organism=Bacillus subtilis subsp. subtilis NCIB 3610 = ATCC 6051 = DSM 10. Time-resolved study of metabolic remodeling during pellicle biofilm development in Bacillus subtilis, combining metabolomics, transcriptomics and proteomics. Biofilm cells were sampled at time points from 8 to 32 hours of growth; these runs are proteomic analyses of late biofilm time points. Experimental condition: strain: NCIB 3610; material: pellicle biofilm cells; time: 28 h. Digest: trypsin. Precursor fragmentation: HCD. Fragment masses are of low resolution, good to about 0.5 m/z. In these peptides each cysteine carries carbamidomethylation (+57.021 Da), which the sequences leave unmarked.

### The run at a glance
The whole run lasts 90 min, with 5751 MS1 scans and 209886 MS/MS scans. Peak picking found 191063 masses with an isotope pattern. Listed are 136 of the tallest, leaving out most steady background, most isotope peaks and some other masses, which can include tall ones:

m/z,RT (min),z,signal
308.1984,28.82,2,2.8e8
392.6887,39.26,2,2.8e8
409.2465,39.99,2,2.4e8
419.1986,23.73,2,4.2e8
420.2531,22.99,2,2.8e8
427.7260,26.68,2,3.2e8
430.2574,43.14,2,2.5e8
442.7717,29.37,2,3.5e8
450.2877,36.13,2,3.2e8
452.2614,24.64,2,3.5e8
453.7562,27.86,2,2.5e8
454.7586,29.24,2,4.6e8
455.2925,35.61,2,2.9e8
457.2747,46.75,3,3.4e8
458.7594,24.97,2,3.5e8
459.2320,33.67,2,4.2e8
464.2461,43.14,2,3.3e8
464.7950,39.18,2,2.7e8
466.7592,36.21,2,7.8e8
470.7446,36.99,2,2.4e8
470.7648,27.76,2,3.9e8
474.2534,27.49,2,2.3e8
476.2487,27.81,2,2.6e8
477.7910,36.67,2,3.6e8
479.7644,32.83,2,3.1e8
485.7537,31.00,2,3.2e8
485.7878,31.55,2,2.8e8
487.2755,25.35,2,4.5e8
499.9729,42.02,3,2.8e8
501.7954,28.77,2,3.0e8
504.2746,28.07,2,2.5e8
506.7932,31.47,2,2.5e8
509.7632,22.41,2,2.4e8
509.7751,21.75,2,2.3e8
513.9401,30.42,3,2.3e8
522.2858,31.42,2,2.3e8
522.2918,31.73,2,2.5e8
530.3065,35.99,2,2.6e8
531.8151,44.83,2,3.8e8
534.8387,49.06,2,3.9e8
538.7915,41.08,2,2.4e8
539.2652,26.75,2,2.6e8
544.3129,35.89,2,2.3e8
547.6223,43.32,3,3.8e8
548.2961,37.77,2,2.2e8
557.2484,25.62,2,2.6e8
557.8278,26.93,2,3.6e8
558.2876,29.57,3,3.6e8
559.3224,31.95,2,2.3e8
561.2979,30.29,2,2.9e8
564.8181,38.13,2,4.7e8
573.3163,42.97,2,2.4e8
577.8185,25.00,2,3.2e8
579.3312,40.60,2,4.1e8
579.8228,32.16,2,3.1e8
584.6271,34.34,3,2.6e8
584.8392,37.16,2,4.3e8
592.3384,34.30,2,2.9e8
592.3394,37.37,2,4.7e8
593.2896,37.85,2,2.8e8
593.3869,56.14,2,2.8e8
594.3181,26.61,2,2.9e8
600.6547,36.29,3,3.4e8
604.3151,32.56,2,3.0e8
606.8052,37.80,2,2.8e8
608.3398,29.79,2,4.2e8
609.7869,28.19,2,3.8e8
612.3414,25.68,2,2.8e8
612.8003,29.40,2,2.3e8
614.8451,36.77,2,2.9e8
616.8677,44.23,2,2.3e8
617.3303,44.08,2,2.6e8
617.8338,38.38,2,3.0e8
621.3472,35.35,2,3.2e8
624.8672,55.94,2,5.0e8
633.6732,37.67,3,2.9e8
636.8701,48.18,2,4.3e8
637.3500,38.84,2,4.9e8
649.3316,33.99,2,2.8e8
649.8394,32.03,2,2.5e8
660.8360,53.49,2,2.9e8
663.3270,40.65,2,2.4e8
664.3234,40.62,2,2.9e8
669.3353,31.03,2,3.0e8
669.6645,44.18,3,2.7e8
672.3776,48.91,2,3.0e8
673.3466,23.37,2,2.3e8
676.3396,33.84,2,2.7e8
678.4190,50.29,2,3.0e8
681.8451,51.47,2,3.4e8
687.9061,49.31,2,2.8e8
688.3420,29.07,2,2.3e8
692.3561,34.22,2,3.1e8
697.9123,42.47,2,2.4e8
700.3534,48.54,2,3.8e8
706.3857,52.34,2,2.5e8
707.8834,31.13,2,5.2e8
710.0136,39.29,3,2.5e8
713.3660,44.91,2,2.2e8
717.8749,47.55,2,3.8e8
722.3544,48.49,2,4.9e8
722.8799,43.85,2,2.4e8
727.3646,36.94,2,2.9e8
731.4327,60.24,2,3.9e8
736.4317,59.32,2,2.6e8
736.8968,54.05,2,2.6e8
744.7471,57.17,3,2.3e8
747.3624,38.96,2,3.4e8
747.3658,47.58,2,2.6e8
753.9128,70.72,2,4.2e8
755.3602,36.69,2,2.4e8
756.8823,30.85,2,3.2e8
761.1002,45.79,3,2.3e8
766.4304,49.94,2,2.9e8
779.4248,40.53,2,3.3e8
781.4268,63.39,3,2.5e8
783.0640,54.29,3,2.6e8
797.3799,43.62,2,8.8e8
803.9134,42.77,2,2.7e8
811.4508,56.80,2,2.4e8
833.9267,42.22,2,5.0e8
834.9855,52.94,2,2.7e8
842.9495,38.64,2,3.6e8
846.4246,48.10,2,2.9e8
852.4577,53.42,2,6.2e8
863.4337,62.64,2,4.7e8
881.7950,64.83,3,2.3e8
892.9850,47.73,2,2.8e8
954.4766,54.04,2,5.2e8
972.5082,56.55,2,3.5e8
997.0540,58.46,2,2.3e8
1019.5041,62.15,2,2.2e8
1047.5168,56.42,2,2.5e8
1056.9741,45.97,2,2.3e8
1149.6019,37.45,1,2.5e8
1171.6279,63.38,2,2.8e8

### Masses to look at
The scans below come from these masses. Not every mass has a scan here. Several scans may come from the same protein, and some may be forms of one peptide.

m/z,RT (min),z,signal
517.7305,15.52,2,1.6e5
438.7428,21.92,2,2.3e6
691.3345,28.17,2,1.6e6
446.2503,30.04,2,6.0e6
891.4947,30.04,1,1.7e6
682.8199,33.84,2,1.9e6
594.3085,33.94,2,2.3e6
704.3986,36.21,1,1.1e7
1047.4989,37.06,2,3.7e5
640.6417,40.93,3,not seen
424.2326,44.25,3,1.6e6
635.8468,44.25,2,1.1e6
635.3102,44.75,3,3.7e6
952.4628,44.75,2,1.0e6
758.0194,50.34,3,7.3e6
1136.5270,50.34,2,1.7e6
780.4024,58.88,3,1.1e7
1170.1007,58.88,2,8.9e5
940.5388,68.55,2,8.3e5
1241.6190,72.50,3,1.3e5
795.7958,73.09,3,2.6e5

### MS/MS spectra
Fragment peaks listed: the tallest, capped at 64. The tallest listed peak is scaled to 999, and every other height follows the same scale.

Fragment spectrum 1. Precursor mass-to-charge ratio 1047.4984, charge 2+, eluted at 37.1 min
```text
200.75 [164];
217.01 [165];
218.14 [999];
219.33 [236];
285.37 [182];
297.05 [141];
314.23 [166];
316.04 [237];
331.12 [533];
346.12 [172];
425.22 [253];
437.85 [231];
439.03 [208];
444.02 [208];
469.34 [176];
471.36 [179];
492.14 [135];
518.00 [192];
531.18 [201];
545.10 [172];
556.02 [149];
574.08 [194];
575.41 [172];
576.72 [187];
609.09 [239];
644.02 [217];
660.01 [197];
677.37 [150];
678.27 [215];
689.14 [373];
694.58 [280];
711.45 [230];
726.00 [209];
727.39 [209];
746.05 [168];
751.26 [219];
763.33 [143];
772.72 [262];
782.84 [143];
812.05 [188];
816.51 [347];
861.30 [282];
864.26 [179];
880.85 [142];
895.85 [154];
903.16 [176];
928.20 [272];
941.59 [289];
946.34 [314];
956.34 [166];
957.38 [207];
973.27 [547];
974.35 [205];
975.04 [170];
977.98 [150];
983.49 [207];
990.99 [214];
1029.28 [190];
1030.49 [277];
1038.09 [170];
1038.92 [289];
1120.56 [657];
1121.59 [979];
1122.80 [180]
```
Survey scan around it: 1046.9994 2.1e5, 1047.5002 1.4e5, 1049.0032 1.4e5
Best candidate: ISEEDDFHPNGTGYSLIAK selected as M+1
Posterior probability: 0.90
Other contenders: ISEEDDFHPN[Deamidated]GTGYSLIAK (0.10)
Source protein: Uncharacterized protein YpmR (ypmR, P40766)
Annotation for the first candidate: 218.14 [y2], 331.12 [y3], 531.18 [y5], 556.02 [b5-H2O], 574.08 [b5], 677.37 [y6-NH3], 689.14 [b6], 751.26 [y7], 973.27 [b8], 974.35 [b8 M+1], 1038.09 [prec-H2O^2+], 1120.56 [y11]

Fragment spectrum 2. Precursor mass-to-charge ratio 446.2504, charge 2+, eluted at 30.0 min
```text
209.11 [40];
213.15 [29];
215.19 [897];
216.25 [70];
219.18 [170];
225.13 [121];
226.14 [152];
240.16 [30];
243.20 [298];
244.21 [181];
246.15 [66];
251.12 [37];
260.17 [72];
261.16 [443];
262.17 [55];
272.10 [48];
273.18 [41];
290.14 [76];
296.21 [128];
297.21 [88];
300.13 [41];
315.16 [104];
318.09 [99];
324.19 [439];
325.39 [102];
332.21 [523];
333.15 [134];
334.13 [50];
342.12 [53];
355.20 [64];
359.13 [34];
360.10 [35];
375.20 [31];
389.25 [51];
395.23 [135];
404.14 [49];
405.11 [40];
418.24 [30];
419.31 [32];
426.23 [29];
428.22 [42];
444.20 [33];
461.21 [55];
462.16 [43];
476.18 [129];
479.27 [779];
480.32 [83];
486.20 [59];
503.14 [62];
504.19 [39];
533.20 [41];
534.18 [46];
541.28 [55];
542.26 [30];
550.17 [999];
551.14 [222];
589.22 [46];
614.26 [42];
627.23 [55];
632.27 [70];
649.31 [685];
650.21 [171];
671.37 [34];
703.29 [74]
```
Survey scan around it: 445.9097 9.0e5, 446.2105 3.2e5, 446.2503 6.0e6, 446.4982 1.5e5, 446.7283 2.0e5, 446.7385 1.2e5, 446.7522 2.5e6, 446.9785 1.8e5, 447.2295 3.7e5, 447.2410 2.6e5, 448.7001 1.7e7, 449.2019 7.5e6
Best candidate: EIVAFANK
Posterior probability: 0.99
Source protein: Uncharacterized sugar kinase YdjE (ydjE, O34768)
Annotation: 215.19 [a2], 225.13 [b2-H2O], 226.14 [b2-NH3], 243.20 [b2 or y2-H2O], 261.16 [y2], 315.16 [y3-NH3], 324.19 [b3-H2O], 332.21 [y3], 342.12 [b3], 395.23 [b4-H2O], 479.27 [y4], 480.32 [y4 M+1], 550.17 [y5], 551.14 [y5 M+1], 649.31 [y6], 650.21 [y6 M+1]

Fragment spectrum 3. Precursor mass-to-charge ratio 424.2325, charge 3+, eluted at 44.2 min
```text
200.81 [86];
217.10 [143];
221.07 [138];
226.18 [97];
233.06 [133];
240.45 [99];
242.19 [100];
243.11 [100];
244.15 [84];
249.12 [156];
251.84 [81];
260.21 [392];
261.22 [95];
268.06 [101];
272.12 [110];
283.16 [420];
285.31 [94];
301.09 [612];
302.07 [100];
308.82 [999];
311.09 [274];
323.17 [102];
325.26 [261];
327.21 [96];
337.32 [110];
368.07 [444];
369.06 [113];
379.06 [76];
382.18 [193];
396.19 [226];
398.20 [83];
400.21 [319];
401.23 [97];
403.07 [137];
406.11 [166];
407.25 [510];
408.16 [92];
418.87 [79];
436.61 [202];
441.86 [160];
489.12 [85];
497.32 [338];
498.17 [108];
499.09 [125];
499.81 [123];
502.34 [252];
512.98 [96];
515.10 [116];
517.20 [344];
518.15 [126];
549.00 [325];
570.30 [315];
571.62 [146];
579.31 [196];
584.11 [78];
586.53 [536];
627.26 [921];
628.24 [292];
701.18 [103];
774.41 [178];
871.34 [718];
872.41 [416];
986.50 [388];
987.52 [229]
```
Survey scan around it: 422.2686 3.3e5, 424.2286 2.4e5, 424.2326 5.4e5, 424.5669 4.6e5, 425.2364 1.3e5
Best candidate: VGKDPFGYFLK
Posterior probability: 0.99
Source protein: Uncharacterized sugar kinase YdjE (ydjE, O34768)
Annotation: 200.81 [b4^2+], 242.19 [y2-H2O], 249.12 [b5^2+], 260.21 [y2], 323.17 [b6^2+], 382.18 [b4-H2O], 400.21 [b4], 401.23 [b4 M+1], 407.25 [y3], 408.16 [y3 M+1], 497.32 [b5], 498.17 [b5 M+1], 570.30 [y4], 586.53 [y10^2+], 627.26 [y5], 628.24 [y5 M+1], 774.41 [y6], 871.34 [y7], 872.41 [y7 M+1], 986.50 [y8], 987.52 [y8 M+1]

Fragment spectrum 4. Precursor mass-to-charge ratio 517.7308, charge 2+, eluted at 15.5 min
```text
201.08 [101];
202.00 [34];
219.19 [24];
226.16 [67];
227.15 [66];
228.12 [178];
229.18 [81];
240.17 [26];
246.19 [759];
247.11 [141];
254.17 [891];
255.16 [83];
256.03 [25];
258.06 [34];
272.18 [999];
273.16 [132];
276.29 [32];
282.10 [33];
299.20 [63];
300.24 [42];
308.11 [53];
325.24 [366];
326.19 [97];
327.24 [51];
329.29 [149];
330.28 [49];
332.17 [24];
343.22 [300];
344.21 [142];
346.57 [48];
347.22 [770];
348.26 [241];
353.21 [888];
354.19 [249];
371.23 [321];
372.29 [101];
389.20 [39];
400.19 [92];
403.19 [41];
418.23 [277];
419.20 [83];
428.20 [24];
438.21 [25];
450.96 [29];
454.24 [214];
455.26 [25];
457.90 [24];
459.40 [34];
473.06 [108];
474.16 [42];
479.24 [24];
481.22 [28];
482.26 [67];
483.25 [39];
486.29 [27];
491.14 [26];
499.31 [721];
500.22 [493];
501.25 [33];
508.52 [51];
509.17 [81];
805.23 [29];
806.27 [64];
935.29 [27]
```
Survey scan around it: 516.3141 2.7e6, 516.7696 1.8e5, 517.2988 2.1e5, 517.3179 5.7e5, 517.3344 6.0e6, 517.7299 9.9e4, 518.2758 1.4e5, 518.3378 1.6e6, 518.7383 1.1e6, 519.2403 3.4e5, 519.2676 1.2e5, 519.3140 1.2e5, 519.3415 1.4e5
Best candidate: no confident match

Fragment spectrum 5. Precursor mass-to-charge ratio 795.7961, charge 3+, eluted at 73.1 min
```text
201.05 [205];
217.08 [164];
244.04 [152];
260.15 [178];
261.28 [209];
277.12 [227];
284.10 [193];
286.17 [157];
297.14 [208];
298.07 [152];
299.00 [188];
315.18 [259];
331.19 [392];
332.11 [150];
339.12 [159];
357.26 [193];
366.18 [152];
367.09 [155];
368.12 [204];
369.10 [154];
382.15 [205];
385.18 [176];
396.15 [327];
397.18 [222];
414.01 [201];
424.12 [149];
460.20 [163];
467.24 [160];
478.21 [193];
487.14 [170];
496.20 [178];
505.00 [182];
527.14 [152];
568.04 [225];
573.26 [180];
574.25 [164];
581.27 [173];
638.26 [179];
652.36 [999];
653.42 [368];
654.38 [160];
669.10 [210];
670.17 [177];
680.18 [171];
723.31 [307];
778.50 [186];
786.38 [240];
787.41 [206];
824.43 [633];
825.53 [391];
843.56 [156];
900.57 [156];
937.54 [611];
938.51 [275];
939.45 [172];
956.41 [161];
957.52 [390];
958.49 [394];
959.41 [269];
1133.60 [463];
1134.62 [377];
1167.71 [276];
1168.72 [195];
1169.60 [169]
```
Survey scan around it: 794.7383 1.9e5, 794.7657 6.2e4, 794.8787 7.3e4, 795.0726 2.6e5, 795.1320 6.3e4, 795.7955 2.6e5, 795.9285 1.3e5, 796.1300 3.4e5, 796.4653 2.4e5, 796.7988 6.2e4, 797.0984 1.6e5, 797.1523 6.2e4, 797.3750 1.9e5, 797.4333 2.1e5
Best candidate: EANVALAWVLANPVLTAPIIGPR
Posterior probability: 0.90
Source protein: Uncharacterized oxidoreductase YrpG (yrpG, O05408)
Annotation: 201.05 [b2], 315.18 [b3], 396.15 [b4-H2O], 581.27 [b6-NH3], 652.36 [y6], 653.42 [y6 M+1], 723.31 [y7], 824.43 [y8], 825.53 [y8 M+1], 937.54 [y9], 938.51 [y9 M+1], 1133.60 [y11], 1134.62 [y11 M+1]

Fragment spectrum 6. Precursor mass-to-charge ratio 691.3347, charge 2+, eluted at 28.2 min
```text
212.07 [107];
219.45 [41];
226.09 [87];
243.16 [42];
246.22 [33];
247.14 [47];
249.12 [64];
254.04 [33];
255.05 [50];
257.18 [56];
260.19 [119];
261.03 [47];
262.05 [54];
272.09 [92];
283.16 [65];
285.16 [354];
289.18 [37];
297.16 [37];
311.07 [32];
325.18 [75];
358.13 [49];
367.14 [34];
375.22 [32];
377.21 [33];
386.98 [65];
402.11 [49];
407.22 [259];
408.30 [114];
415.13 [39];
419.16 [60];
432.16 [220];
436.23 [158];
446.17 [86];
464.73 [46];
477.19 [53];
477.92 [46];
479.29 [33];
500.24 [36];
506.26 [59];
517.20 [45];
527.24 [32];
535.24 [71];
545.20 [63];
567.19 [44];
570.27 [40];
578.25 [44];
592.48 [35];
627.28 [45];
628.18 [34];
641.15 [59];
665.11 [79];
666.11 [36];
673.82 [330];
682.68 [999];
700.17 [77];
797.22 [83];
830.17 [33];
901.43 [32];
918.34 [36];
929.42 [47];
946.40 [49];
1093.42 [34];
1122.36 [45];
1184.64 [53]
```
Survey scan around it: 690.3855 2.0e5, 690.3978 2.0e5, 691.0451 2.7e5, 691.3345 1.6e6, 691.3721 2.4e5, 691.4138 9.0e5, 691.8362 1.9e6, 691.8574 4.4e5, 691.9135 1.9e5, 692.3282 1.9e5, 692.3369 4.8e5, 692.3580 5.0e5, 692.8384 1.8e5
Best candidate: QNGERDFVFNR
Posterior probability: 0.99
Source protein: Uncharacterized sugar kinase YdjE (ydjE, O34768)
Annotation: 226.09 [b2-NH3], 243.16 [b2], 272.09 [a3 or y2-NH3], 283.16 [b3-NH3], 289.18 [y2], 419.16 [y3-NH3], 436.23 [y3], 517.20 [y4-H2O], 535.24 [y4], 567.19 [b5-H2O], 682.68 [prec-H2O^2+], 700.17 [b6], 797.22 [y6], 929.42 [b8-NH3], 946.40 [b8], 1093.42 [b9]

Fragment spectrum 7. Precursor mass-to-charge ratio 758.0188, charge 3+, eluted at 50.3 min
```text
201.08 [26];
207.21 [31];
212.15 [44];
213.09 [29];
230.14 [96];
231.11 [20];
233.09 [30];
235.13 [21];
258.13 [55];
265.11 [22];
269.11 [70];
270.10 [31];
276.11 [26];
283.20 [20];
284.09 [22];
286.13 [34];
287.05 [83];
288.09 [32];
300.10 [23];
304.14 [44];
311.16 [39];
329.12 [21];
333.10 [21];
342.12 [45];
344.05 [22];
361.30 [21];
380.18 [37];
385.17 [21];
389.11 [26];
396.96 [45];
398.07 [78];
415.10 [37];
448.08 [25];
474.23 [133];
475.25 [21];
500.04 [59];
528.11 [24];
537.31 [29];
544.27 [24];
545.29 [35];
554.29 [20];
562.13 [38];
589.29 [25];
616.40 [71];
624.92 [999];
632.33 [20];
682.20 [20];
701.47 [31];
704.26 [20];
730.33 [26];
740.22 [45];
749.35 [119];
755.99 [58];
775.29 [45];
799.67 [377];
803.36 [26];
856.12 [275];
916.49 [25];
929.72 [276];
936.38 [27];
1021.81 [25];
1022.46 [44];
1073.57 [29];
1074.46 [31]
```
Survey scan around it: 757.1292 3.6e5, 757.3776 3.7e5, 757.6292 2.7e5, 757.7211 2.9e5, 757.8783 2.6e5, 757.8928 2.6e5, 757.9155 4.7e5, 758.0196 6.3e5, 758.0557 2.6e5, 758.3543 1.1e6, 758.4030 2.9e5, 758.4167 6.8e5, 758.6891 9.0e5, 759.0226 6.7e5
Best candidate: DNGQFISFDPNYREDLWR
Posterior probability: 0.99
Source protein: Uncharacterized sugar kinase YdjE (ydjE, O34768)
Annotation: 230.14 [b2], 287.05 [b3], 361.30 [y2], 398.07 [b4-NH3], 415.10 [b4], 474.23 [y3], 475.25 [y3 M+1], 562.13 [b5], 589.29 [y4], 624.92 [y9^2+], 755.99 [y11^2+], 799.67 [y12^2+], 856.12 [y13^2+], 929.72 [y14^2+]

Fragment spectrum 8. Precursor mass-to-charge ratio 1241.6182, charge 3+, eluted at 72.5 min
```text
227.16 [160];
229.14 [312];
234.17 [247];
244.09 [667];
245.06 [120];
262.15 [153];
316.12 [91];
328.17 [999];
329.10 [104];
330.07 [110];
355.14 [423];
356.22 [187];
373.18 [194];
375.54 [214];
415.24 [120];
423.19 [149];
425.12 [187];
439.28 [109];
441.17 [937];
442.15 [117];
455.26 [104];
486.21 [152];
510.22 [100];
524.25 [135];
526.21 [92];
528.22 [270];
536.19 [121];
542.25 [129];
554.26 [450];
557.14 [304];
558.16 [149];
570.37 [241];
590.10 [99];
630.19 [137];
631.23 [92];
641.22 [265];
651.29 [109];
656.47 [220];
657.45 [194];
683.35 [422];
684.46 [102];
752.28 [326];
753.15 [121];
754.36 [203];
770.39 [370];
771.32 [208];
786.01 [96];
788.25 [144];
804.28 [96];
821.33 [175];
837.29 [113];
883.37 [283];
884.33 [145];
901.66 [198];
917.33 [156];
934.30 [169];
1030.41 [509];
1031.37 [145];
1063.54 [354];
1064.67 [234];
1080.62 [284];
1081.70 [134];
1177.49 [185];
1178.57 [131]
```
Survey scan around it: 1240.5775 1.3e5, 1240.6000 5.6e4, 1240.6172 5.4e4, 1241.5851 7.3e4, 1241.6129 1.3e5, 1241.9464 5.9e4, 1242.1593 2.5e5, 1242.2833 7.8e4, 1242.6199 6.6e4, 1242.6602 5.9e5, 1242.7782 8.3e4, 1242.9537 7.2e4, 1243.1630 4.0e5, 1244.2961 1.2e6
Best candidate: ENVEWLVNFYGKEWPFDMVVIDELSSFKSSK
Posterior probability: 0.35
Other contenders: other (0.65)
Annotation: 234.17 [y2], 244.09 [b2], 641.22 [b5-NH3], 683.35 [y6], 684.46 [y6 M+1], 754.36 [b6-NH3], 770.39 [y7], 883.37 [y8], 884.33 [y8 M+1]

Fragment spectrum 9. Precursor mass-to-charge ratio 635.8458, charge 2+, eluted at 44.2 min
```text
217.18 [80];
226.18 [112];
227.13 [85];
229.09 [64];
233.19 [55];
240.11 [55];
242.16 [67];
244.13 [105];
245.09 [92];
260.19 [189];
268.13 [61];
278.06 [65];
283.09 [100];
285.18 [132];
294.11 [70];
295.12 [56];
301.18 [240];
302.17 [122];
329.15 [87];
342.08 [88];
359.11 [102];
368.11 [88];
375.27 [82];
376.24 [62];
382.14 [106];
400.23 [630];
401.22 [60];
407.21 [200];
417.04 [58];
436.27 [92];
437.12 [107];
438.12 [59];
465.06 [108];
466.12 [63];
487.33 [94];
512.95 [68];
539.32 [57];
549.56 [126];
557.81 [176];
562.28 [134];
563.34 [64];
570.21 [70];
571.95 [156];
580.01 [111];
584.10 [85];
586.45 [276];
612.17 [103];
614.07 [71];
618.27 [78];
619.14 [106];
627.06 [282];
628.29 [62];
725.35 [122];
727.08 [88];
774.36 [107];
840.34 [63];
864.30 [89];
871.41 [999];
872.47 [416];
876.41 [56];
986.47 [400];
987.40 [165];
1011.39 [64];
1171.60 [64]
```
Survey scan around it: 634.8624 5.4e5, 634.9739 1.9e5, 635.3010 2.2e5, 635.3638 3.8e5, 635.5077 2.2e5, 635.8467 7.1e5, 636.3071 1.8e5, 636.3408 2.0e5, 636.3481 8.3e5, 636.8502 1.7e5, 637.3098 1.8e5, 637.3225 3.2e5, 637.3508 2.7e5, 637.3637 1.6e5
The same neutral mass as scan 3, in a different charge state and at about the same time. Shared peaks include scan 3's b4, y2, y3, y4, y6, y7, y8 and y10^2+.
Best candidate: VGKDPFGYFLK
Posterior probability: 0.99
Source protein: Uncharacterized sugar kinase YdjE (ydjE, O34768)
Annotation: 242.16 [y2-H2O], 260.19 [y2], 268.13 [b3-NH3], 285.18 [b3], 382.14 [b4-H2O], 400.23 [b4], 401.22 [b4 M+1], 407.21 [y3], 436.27 [y7^2+], 557.81 [y9^2+], 570.21 [y4], 586.45 [y10^2+], 627.06 [prec-H2O^2+], 774.36 [y6], 864.30 [b8], 871.41 [y7], 872.47 [y7 M+1], 986.47 [y8], 987.40 [y8 M+1], 1011.39 [b9], 1171.60 [y10]

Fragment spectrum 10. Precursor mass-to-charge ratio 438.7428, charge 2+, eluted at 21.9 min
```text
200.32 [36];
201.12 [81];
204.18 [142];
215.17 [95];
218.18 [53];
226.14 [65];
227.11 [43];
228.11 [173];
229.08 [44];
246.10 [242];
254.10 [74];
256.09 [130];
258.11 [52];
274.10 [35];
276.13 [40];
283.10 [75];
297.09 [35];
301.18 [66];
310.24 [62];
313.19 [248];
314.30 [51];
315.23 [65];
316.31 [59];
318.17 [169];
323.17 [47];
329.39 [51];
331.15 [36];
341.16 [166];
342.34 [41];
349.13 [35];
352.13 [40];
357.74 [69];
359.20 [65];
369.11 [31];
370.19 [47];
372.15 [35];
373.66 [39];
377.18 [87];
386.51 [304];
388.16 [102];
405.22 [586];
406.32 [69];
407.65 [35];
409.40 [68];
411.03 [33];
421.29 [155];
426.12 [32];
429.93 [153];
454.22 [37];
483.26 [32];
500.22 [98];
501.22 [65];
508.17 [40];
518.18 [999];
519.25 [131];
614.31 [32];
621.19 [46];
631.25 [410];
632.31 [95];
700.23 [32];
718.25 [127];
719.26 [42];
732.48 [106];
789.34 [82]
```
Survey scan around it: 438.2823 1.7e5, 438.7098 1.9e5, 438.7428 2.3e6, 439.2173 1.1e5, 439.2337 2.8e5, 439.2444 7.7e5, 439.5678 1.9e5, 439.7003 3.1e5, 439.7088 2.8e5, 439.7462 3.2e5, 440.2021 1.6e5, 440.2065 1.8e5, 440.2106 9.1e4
Best candidate: SGTLLSNGK
Posterior probability: 0.99
Source protein: Uncharacterized sugar kinase YdjE (ydjE, O34768)
Annotation: 204.18 [y2], 218.18 [a3], 228.11 [b3-H2O], 246.10 [b3], 301.18 [y3-NH3], 318.17 [y3], 341.16 [b4-H2O], 359.20 [b4], 386.51 [y8-H2O^2+], 388.16 [y4-NH3], 405.22 [y4], 406.32 [y4 M+1], 429.93 [prec-H2O^2+], 454.22 [b5-H2O], 500.22 [y5-H2O], 518.18 [y5], 519.25 [y5 M+1], 614.31 [y6-NH3], 631.25 [y6], 632.31 [y6 M+1], 732.48 [y7], 789.34 [y8]

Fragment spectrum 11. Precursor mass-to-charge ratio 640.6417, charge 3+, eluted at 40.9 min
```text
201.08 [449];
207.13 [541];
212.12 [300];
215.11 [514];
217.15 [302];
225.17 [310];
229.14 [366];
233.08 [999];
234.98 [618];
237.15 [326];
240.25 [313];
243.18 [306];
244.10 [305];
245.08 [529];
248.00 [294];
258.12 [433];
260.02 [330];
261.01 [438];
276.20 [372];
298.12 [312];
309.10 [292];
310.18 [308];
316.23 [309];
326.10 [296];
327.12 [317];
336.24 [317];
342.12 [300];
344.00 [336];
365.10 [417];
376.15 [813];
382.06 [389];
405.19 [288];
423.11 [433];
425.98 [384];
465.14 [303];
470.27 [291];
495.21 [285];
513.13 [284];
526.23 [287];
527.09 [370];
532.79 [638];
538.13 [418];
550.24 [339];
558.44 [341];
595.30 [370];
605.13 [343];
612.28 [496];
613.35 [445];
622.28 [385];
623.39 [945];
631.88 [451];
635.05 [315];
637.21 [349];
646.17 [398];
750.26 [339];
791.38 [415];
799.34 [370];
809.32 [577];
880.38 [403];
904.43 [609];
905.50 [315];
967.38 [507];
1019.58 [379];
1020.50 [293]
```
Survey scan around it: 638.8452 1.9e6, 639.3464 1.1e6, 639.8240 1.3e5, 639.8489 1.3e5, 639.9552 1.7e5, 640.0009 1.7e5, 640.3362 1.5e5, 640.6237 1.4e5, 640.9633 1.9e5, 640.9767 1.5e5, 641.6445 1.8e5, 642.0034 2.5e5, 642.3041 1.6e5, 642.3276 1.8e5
Best candidate: TLDAVHVDTSMLVM[Oxidation]DEK
Posterior probability: 0.85
Other contenders: other (0.15)
Source protein: Uncharacterized sugar kinase YdjE (ydjE, O34768)
Annotation: 215.11 [b2], 276.20 [y2], 526.23 [y9-H2O^2+], 538.13 [y4], 637.21 [y5], 750.26 [y6]

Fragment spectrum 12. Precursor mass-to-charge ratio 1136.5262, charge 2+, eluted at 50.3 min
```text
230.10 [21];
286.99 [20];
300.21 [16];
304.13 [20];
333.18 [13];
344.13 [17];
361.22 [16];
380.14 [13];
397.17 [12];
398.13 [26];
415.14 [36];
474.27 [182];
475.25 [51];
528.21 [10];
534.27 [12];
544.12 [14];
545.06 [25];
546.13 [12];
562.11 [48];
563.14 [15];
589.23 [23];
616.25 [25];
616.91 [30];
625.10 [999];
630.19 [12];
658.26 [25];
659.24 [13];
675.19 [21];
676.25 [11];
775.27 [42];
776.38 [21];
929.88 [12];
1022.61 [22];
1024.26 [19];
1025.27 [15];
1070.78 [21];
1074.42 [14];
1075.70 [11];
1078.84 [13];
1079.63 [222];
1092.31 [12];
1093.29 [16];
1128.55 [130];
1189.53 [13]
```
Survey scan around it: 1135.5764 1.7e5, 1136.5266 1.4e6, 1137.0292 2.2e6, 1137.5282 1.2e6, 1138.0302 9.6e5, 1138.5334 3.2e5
The same neutral mass as scan 7, at another charge and at about the same time. Recurring here: scan 7's b2, b3, b4, b5, y3, y4 and y9^2+.
Best candidate: DNGQFISFDPNYREDLWR
Posterior probability: 0.99
Source protein: Uncharacterized sugar kinase YdjE (ydjE, O34768)
Annotation: 230.10 [b2], 286.99 [b3], 398.13 [b4-NH3], 415.14 [b4], 474.27 [y3], 475.25 [y3 M+1], 545.06 [b5-NH3], 546.13 [b5-NH3 M+1], 562.11 [b5], 563.14 [b5 M+1], 589.23 [y4], 625.10 [y9^2+], 658.26 [b6-NH3], 659.24 [b6-NH3 M+1], 675.19 [b6], 676.25 [b6 M+1]

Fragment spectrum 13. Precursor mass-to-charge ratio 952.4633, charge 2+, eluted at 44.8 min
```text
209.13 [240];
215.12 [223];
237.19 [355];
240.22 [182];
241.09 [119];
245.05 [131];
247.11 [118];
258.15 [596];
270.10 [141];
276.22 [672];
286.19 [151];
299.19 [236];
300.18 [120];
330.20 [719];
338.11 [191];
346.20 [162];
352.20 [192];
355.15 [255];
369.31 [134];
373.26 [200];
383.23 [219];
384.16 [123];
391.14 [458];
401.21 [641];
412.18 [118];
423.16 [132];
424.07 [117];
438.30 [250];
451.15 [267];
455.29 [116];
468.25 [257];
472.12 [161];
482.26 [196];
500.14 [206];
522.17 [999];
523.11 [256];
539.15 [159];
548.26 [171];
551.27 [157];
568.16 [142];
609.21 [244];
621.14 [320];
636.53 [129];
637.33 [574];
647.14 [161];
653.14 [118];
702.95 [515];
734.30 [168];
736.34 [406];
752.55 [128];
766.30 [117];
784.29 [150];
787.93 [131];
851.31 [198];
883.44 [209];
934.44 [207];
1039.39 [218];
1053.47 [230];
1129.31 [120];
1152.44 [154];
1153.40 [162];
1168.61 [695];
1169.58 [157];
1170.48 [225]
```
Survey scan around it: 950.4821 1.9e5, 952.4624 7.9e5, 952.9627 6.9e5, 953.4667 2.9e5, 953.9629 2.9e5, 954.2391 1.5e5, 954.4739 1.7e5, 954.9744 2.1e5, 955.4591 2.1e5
Compared with scan 11, the neutral mass is about 15.99 Da lighter. The peaks in common include that scan's b2 and y2. Shifted by that mass: that scan's y4 to 522.17, y5 to 621.14, y6 to 734.30.
Best candidate: TLDAVHVDTSMLVMDEK
Posterior probability: 0.99
Source protein: Uncharacterized sugar kinase YdjE (ydjE, O34768)
Annotation: 215.12 [b2], 258.15 [y2-H2O], 276.22 [y2], 330.20 [b3], 383.23 [b4-H2O], 391.14 [y3], 401.21 [b4], 482.26 [b5-H2O], 500.14 [b5], 522.17 [y4], 523.11 [y4 M+1], 621.14 [y5], 637.33 [b6], 702.95 [y12^2+], 734.30 [y6], 736.34 [b7], 752.55 [y13^2+], 787.93 [y14^2+], 851.31 [b8], 934.44 [b9-H2O or y8-H2O], 1039.39 [b10], 1053.47 [y9], 1152.44 [b11-H2O], 1168.61 [y10], 1169.58 [y10 M+1], 1170.48 [b11]

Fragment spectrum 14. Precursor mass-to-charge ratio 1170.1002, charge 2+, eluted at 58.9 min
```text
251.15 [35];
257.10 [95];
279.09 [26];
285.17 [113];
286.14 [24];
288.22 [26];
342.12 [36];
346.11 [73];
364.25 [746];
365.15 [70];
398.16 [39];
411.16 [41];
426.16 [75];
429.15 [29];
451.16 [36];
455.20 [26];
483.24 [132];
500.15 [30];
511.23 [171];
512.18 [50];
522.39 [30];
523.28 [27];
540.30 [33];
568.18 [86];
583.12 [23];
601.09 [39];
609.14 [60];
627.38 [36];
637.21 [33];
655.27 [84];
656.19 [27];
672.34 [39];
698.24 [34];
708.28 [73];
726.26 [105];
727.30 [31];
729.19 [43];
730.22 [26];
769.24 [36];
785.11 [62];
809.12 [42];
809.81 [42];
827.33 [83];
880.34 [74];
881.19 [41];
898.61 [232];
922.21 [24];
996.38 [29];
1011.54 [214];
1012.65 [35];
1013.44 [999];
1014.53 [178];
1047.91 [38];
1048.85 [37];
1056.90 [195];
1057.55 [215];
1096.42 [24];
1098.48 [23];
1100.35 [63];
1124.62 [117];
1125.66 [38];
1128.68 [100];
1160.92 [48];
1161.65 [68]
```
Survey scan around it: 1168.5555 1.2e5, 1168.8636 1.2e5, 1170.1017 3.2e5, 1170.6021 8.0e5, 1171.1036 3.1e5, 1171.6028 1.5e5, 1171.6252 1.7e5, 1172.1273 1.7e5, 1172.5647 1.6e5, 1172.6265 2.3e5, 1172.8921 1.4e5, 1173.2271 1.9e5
Best candidate: ILHFGSATALLSDPFCSAYLR
Posterior probability: 0.99
Source protein: Uncharacterized sugar kinase YdjE (ydjE, O34768)
Annotation: 288.22 [y2], 346.11 [b3-H2O], 364.25 [b3], 365.15 [b3 M+1], 451.16 [y3], 483.24 [a4], 511.23 [b4], 512.18 [b4 M+1], 522.39 [y4], 540.30 [a5], 568.18 [b5], 609.14 [y5], 627.38 [a6], 637.21 [b6-H2O], 655.27 [b6], 656.19 [b6 M+1], 708.28 [b7-H2O], 726.26 [b7], 727.30 [b7 M+1], 769.24 [y6], 827.33 [b8], 880.34 [b9-H2O], 881.19 [b9-H2O M+1], 898.61 [b9], 996.38 [y8-NH3], 1011.54 [b10], 1012.65 [b10 M+1], 1013.44 [y8], 1014.53 [y8 M+1], 1056.90 [y19^2+], 1124.62 [b11], 1125.66 [b11 M+1], 1128.68 [y9]

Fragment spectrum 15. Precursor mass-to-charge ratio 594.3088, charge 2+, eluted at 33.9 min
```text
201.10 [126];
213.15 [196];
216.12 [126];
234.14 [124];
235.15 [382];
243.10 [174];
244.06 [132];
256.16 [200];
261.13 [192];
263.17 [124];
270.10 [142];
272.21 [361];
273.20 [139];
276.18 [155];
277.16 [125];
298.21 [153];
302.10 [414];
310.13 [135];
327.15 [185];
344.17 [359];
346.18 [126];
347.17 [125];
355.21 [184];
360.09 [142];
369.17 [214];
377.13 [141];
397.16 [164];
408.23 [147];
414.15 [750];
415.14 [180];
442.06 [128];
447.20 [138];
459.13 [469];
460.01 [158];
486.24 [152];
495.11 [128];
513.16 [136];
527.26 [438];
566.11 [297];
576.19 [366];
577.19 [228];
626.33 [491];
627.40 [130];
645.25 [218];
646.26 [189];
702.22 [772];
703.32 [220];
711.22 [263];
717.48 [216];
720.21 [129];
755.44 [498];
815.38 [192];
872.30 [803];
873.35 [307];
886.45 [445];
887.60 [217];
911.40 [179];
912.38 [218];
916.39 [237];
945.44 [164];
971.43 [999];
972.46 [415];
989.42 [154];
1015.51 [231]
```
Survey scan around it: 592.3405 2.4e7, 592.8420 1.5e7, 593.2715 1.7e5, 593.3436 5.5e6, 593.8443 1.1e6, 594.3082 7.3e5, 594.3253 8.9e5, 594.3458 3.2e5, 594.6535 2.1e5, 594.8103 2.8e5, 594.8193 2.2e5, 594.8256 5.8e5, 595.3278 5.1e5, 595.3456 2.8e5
Best candidate: TAEMEVLPAAR
Posterior probability: 0.95
Source protein: Uncharacterized oxidoreductase YrpG (yrpG, O05408)
Annotation: 302.10 [b3], 397.16 [y4-NH3], 414.15 [y4], 527.26 [y5], 626.33 [y6], 627.40 [y6 M+1], 755.44 [y7], 886.45 [y8], 887.60 [y8 M+1], 1015.51 [y9]

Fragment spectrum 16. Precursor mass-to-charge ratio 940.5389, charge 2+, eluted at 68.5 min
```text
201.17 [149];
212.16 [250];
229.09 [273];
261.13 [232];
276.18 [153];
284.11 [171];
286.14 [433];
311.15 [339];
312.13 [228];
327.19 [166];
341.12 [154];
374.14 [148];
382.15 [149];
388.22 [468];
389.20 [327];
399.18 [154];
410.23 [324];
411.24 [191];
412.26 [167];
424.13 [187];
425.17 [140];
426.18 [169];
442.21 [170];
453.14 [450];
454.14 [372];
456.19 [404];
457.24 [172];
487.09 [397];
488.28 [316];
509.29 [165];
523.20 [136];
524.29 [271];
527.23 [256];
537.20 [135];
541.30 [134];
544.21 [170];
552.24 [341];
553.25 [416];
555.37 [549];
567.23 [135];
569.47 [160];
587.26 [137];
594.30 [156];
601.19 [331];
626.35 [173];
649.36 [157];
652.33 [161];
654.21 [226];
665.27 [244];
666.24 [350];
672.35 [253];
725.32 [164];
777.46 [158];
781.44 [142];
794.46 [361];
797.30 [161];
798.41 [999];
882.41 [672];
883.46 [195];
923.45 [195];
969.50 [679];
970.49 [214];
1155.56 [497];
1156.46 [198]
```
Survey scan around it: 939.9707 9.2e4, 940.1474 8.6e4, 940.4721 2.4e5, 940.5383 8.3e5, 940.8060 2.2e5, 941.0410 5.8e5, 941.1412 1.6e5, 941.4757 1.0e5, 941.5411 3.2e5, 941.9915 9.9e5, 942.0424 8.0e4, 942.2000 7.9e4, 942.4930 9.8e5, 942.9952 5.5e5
Best candidate: DLGLGVVAWSPLAGGLLGGK
Posterior probability: 0.99
Source protein: Uncharacterized oxidoreductase YrpG (yrpG, O05408)
Annotation: 201.17 [a2], 229.09 [b2], 261.13 [y3], 286.14 [b3], 374.14 [y4], 399.18 [b4], 456.19 [b5], 457.24 [b5 M+1], 487.09 [y5], 527.23 [a6 or y6-NH3], 537.20 [b6-H2O], 544.21 [y6], 555.37 [b6], 601.19 [y7], 626.35 [a7], 672.35 [y8], 725.32 [b8], 798.41 [y17^2+], 882.41 [y10], 969.50 [y11], 970.49 [y11 M+1], 1155.56 [y12], 1156.46 [y12 M+1]

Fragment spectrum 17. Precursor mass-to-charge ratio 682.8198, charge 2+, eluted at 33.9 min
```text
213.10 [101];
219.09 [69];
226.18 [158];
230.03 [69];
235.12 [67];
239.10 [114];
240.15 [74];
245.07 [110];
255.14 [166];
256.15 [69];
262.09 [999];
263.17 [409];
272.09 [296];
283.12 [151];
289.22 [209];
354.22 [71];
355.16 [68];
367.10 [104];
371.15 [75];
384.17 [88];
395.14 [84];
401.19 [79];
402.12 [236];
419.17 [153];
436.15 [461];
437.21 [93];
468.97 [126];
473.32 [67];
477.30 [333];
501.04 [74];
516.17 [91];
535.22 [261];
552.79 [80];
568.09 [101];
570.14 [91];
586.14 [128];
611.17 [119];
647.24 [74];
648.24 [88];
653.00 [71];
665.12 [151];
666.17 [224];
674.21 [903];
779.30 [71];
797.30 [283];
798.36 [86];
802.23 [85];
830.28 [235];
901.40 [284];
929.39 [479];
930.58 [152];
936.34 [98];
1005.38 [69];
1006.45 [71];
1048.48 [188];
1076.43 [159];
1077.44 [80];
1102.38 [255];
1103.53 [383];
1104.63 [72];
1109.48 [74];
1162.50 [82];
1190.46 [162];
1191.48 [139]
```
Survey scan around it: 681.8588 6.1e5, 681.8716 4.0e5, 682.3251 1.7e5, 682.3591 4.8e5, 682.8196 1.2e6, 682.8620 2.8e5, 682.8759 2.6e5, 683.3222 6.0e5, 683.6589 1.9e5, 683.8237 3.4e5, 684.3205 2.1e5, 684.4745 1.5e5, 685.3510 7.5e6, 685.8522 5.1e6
Against scan 6, this peptide measures about 17.03 Da lighter. Recurring here: scan 6's y2, y3, y4 and y6. Shifted by that mass: scan 6's b8 to 929.39, b9 to 1076.43.
Best candidate: [Gln->pyro-Glu]-QNGERDFVFNR
Posterior probability: 0.99
Source protein: Uncharacterized sugar kinase YdjE (ydjE, O34768)
Annotation: 255.14 [a3], 272.09 [y2-NH3], 283.12 [b3], 289.22 [y2], 384.17 [a4], 395.14 [b4-NH3], 419.17 [y3-NH3], 436.15 [y3], 437.21 [y3 M+1], 477.30 [y7^2+], 535.22 [y4], 568.09 [b5], 570.14 [y9^2+], 665.12 [b6-H2O], 666.17 [b6-NH3], 779.30 [y6-H2O], 797.30 [y6], 798.36 [y6 M+1], 830.28 [b7], 901.40 [a8], 929.39 [b8], 930.58 [b8 M+1], 1048.48 [a9], 1076.43 [b9], 1077.44 [b9 M+1], 1162.50 [a10], 1190.46 [b10], 1191.48 [b10 M+1]

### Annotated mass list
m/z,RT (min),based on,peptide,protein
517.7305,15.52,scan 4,unassigned,-
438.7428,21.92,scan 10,SGTLLSNGK,ydjE
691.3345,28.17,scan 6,QNGERDFVFNR,ydjE
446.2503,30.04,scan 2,EIVAFANK,ydjE
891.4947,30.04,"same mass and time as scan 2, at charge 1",EIVAFANK,ydjE
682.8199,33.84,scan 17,[Gln->pyro-Glu]-QNGERDFVFNR,ydjE
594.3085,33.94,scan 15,TAEMEVLPAAR,yrpG
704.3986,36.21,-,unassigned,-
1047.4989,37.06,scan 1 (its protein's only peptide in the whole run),ISEEDDFHPNGTGYSLIAK selected as M+1,ypmR (rests on one peptide)
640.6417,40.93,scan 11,TLDAVHVDTSMLVM[Oxidation]DEK,ydjE
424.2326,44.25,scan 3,VGKDPFGYFLK,ydjE
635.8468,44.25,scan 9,VGKDPFGYFLK,ydjE
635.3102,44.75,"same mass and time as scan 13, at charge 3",TLDAVHVDTSMLVMDEK,ydjE
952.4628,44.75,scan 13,TLDAVHVDTSMLVMDEK,ydjE
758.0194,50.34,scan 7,DNGQFISFDPNYREDLWR,ydjE
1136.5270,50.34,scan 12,DNGQFISFDPNYREDLWR,ydjE
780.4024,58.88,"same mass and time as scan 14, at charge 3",ILHFGSATALLSDPFCSAYLR,ydjE
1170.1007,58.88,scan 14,ILHFGSATALLSDPFCSAYLR,ydjE
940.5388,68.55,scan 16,DLGLGVVAWSPLAGGLLGGK,yrpG
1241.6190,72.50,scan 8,ENVEWLVNFYGKEWPFDMVVIDELSSFKSSK (only a guess),-
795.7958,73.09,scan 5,EANVALAWVLANPVLTAPIIGPR,yrpG

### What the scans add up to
- Scans 2, 3, 6, 7, 9, 10, 11, 12, 13, 14 and 17: 7 peptides of Uncharacterized sugar kinase YdjE (ydjE, O34768). These scans cover residues 59-69, 71-87, 99-109, 130-150, 157-174, 232-240 and 288-295 of its 320 residues.
- Scans 5, 15 and 16: 3 peptides of Uncharacterized oxidoreductase YrpG (yrpG, O05408). These scans cover residues 195-225 and 263-285 of its 326 residues.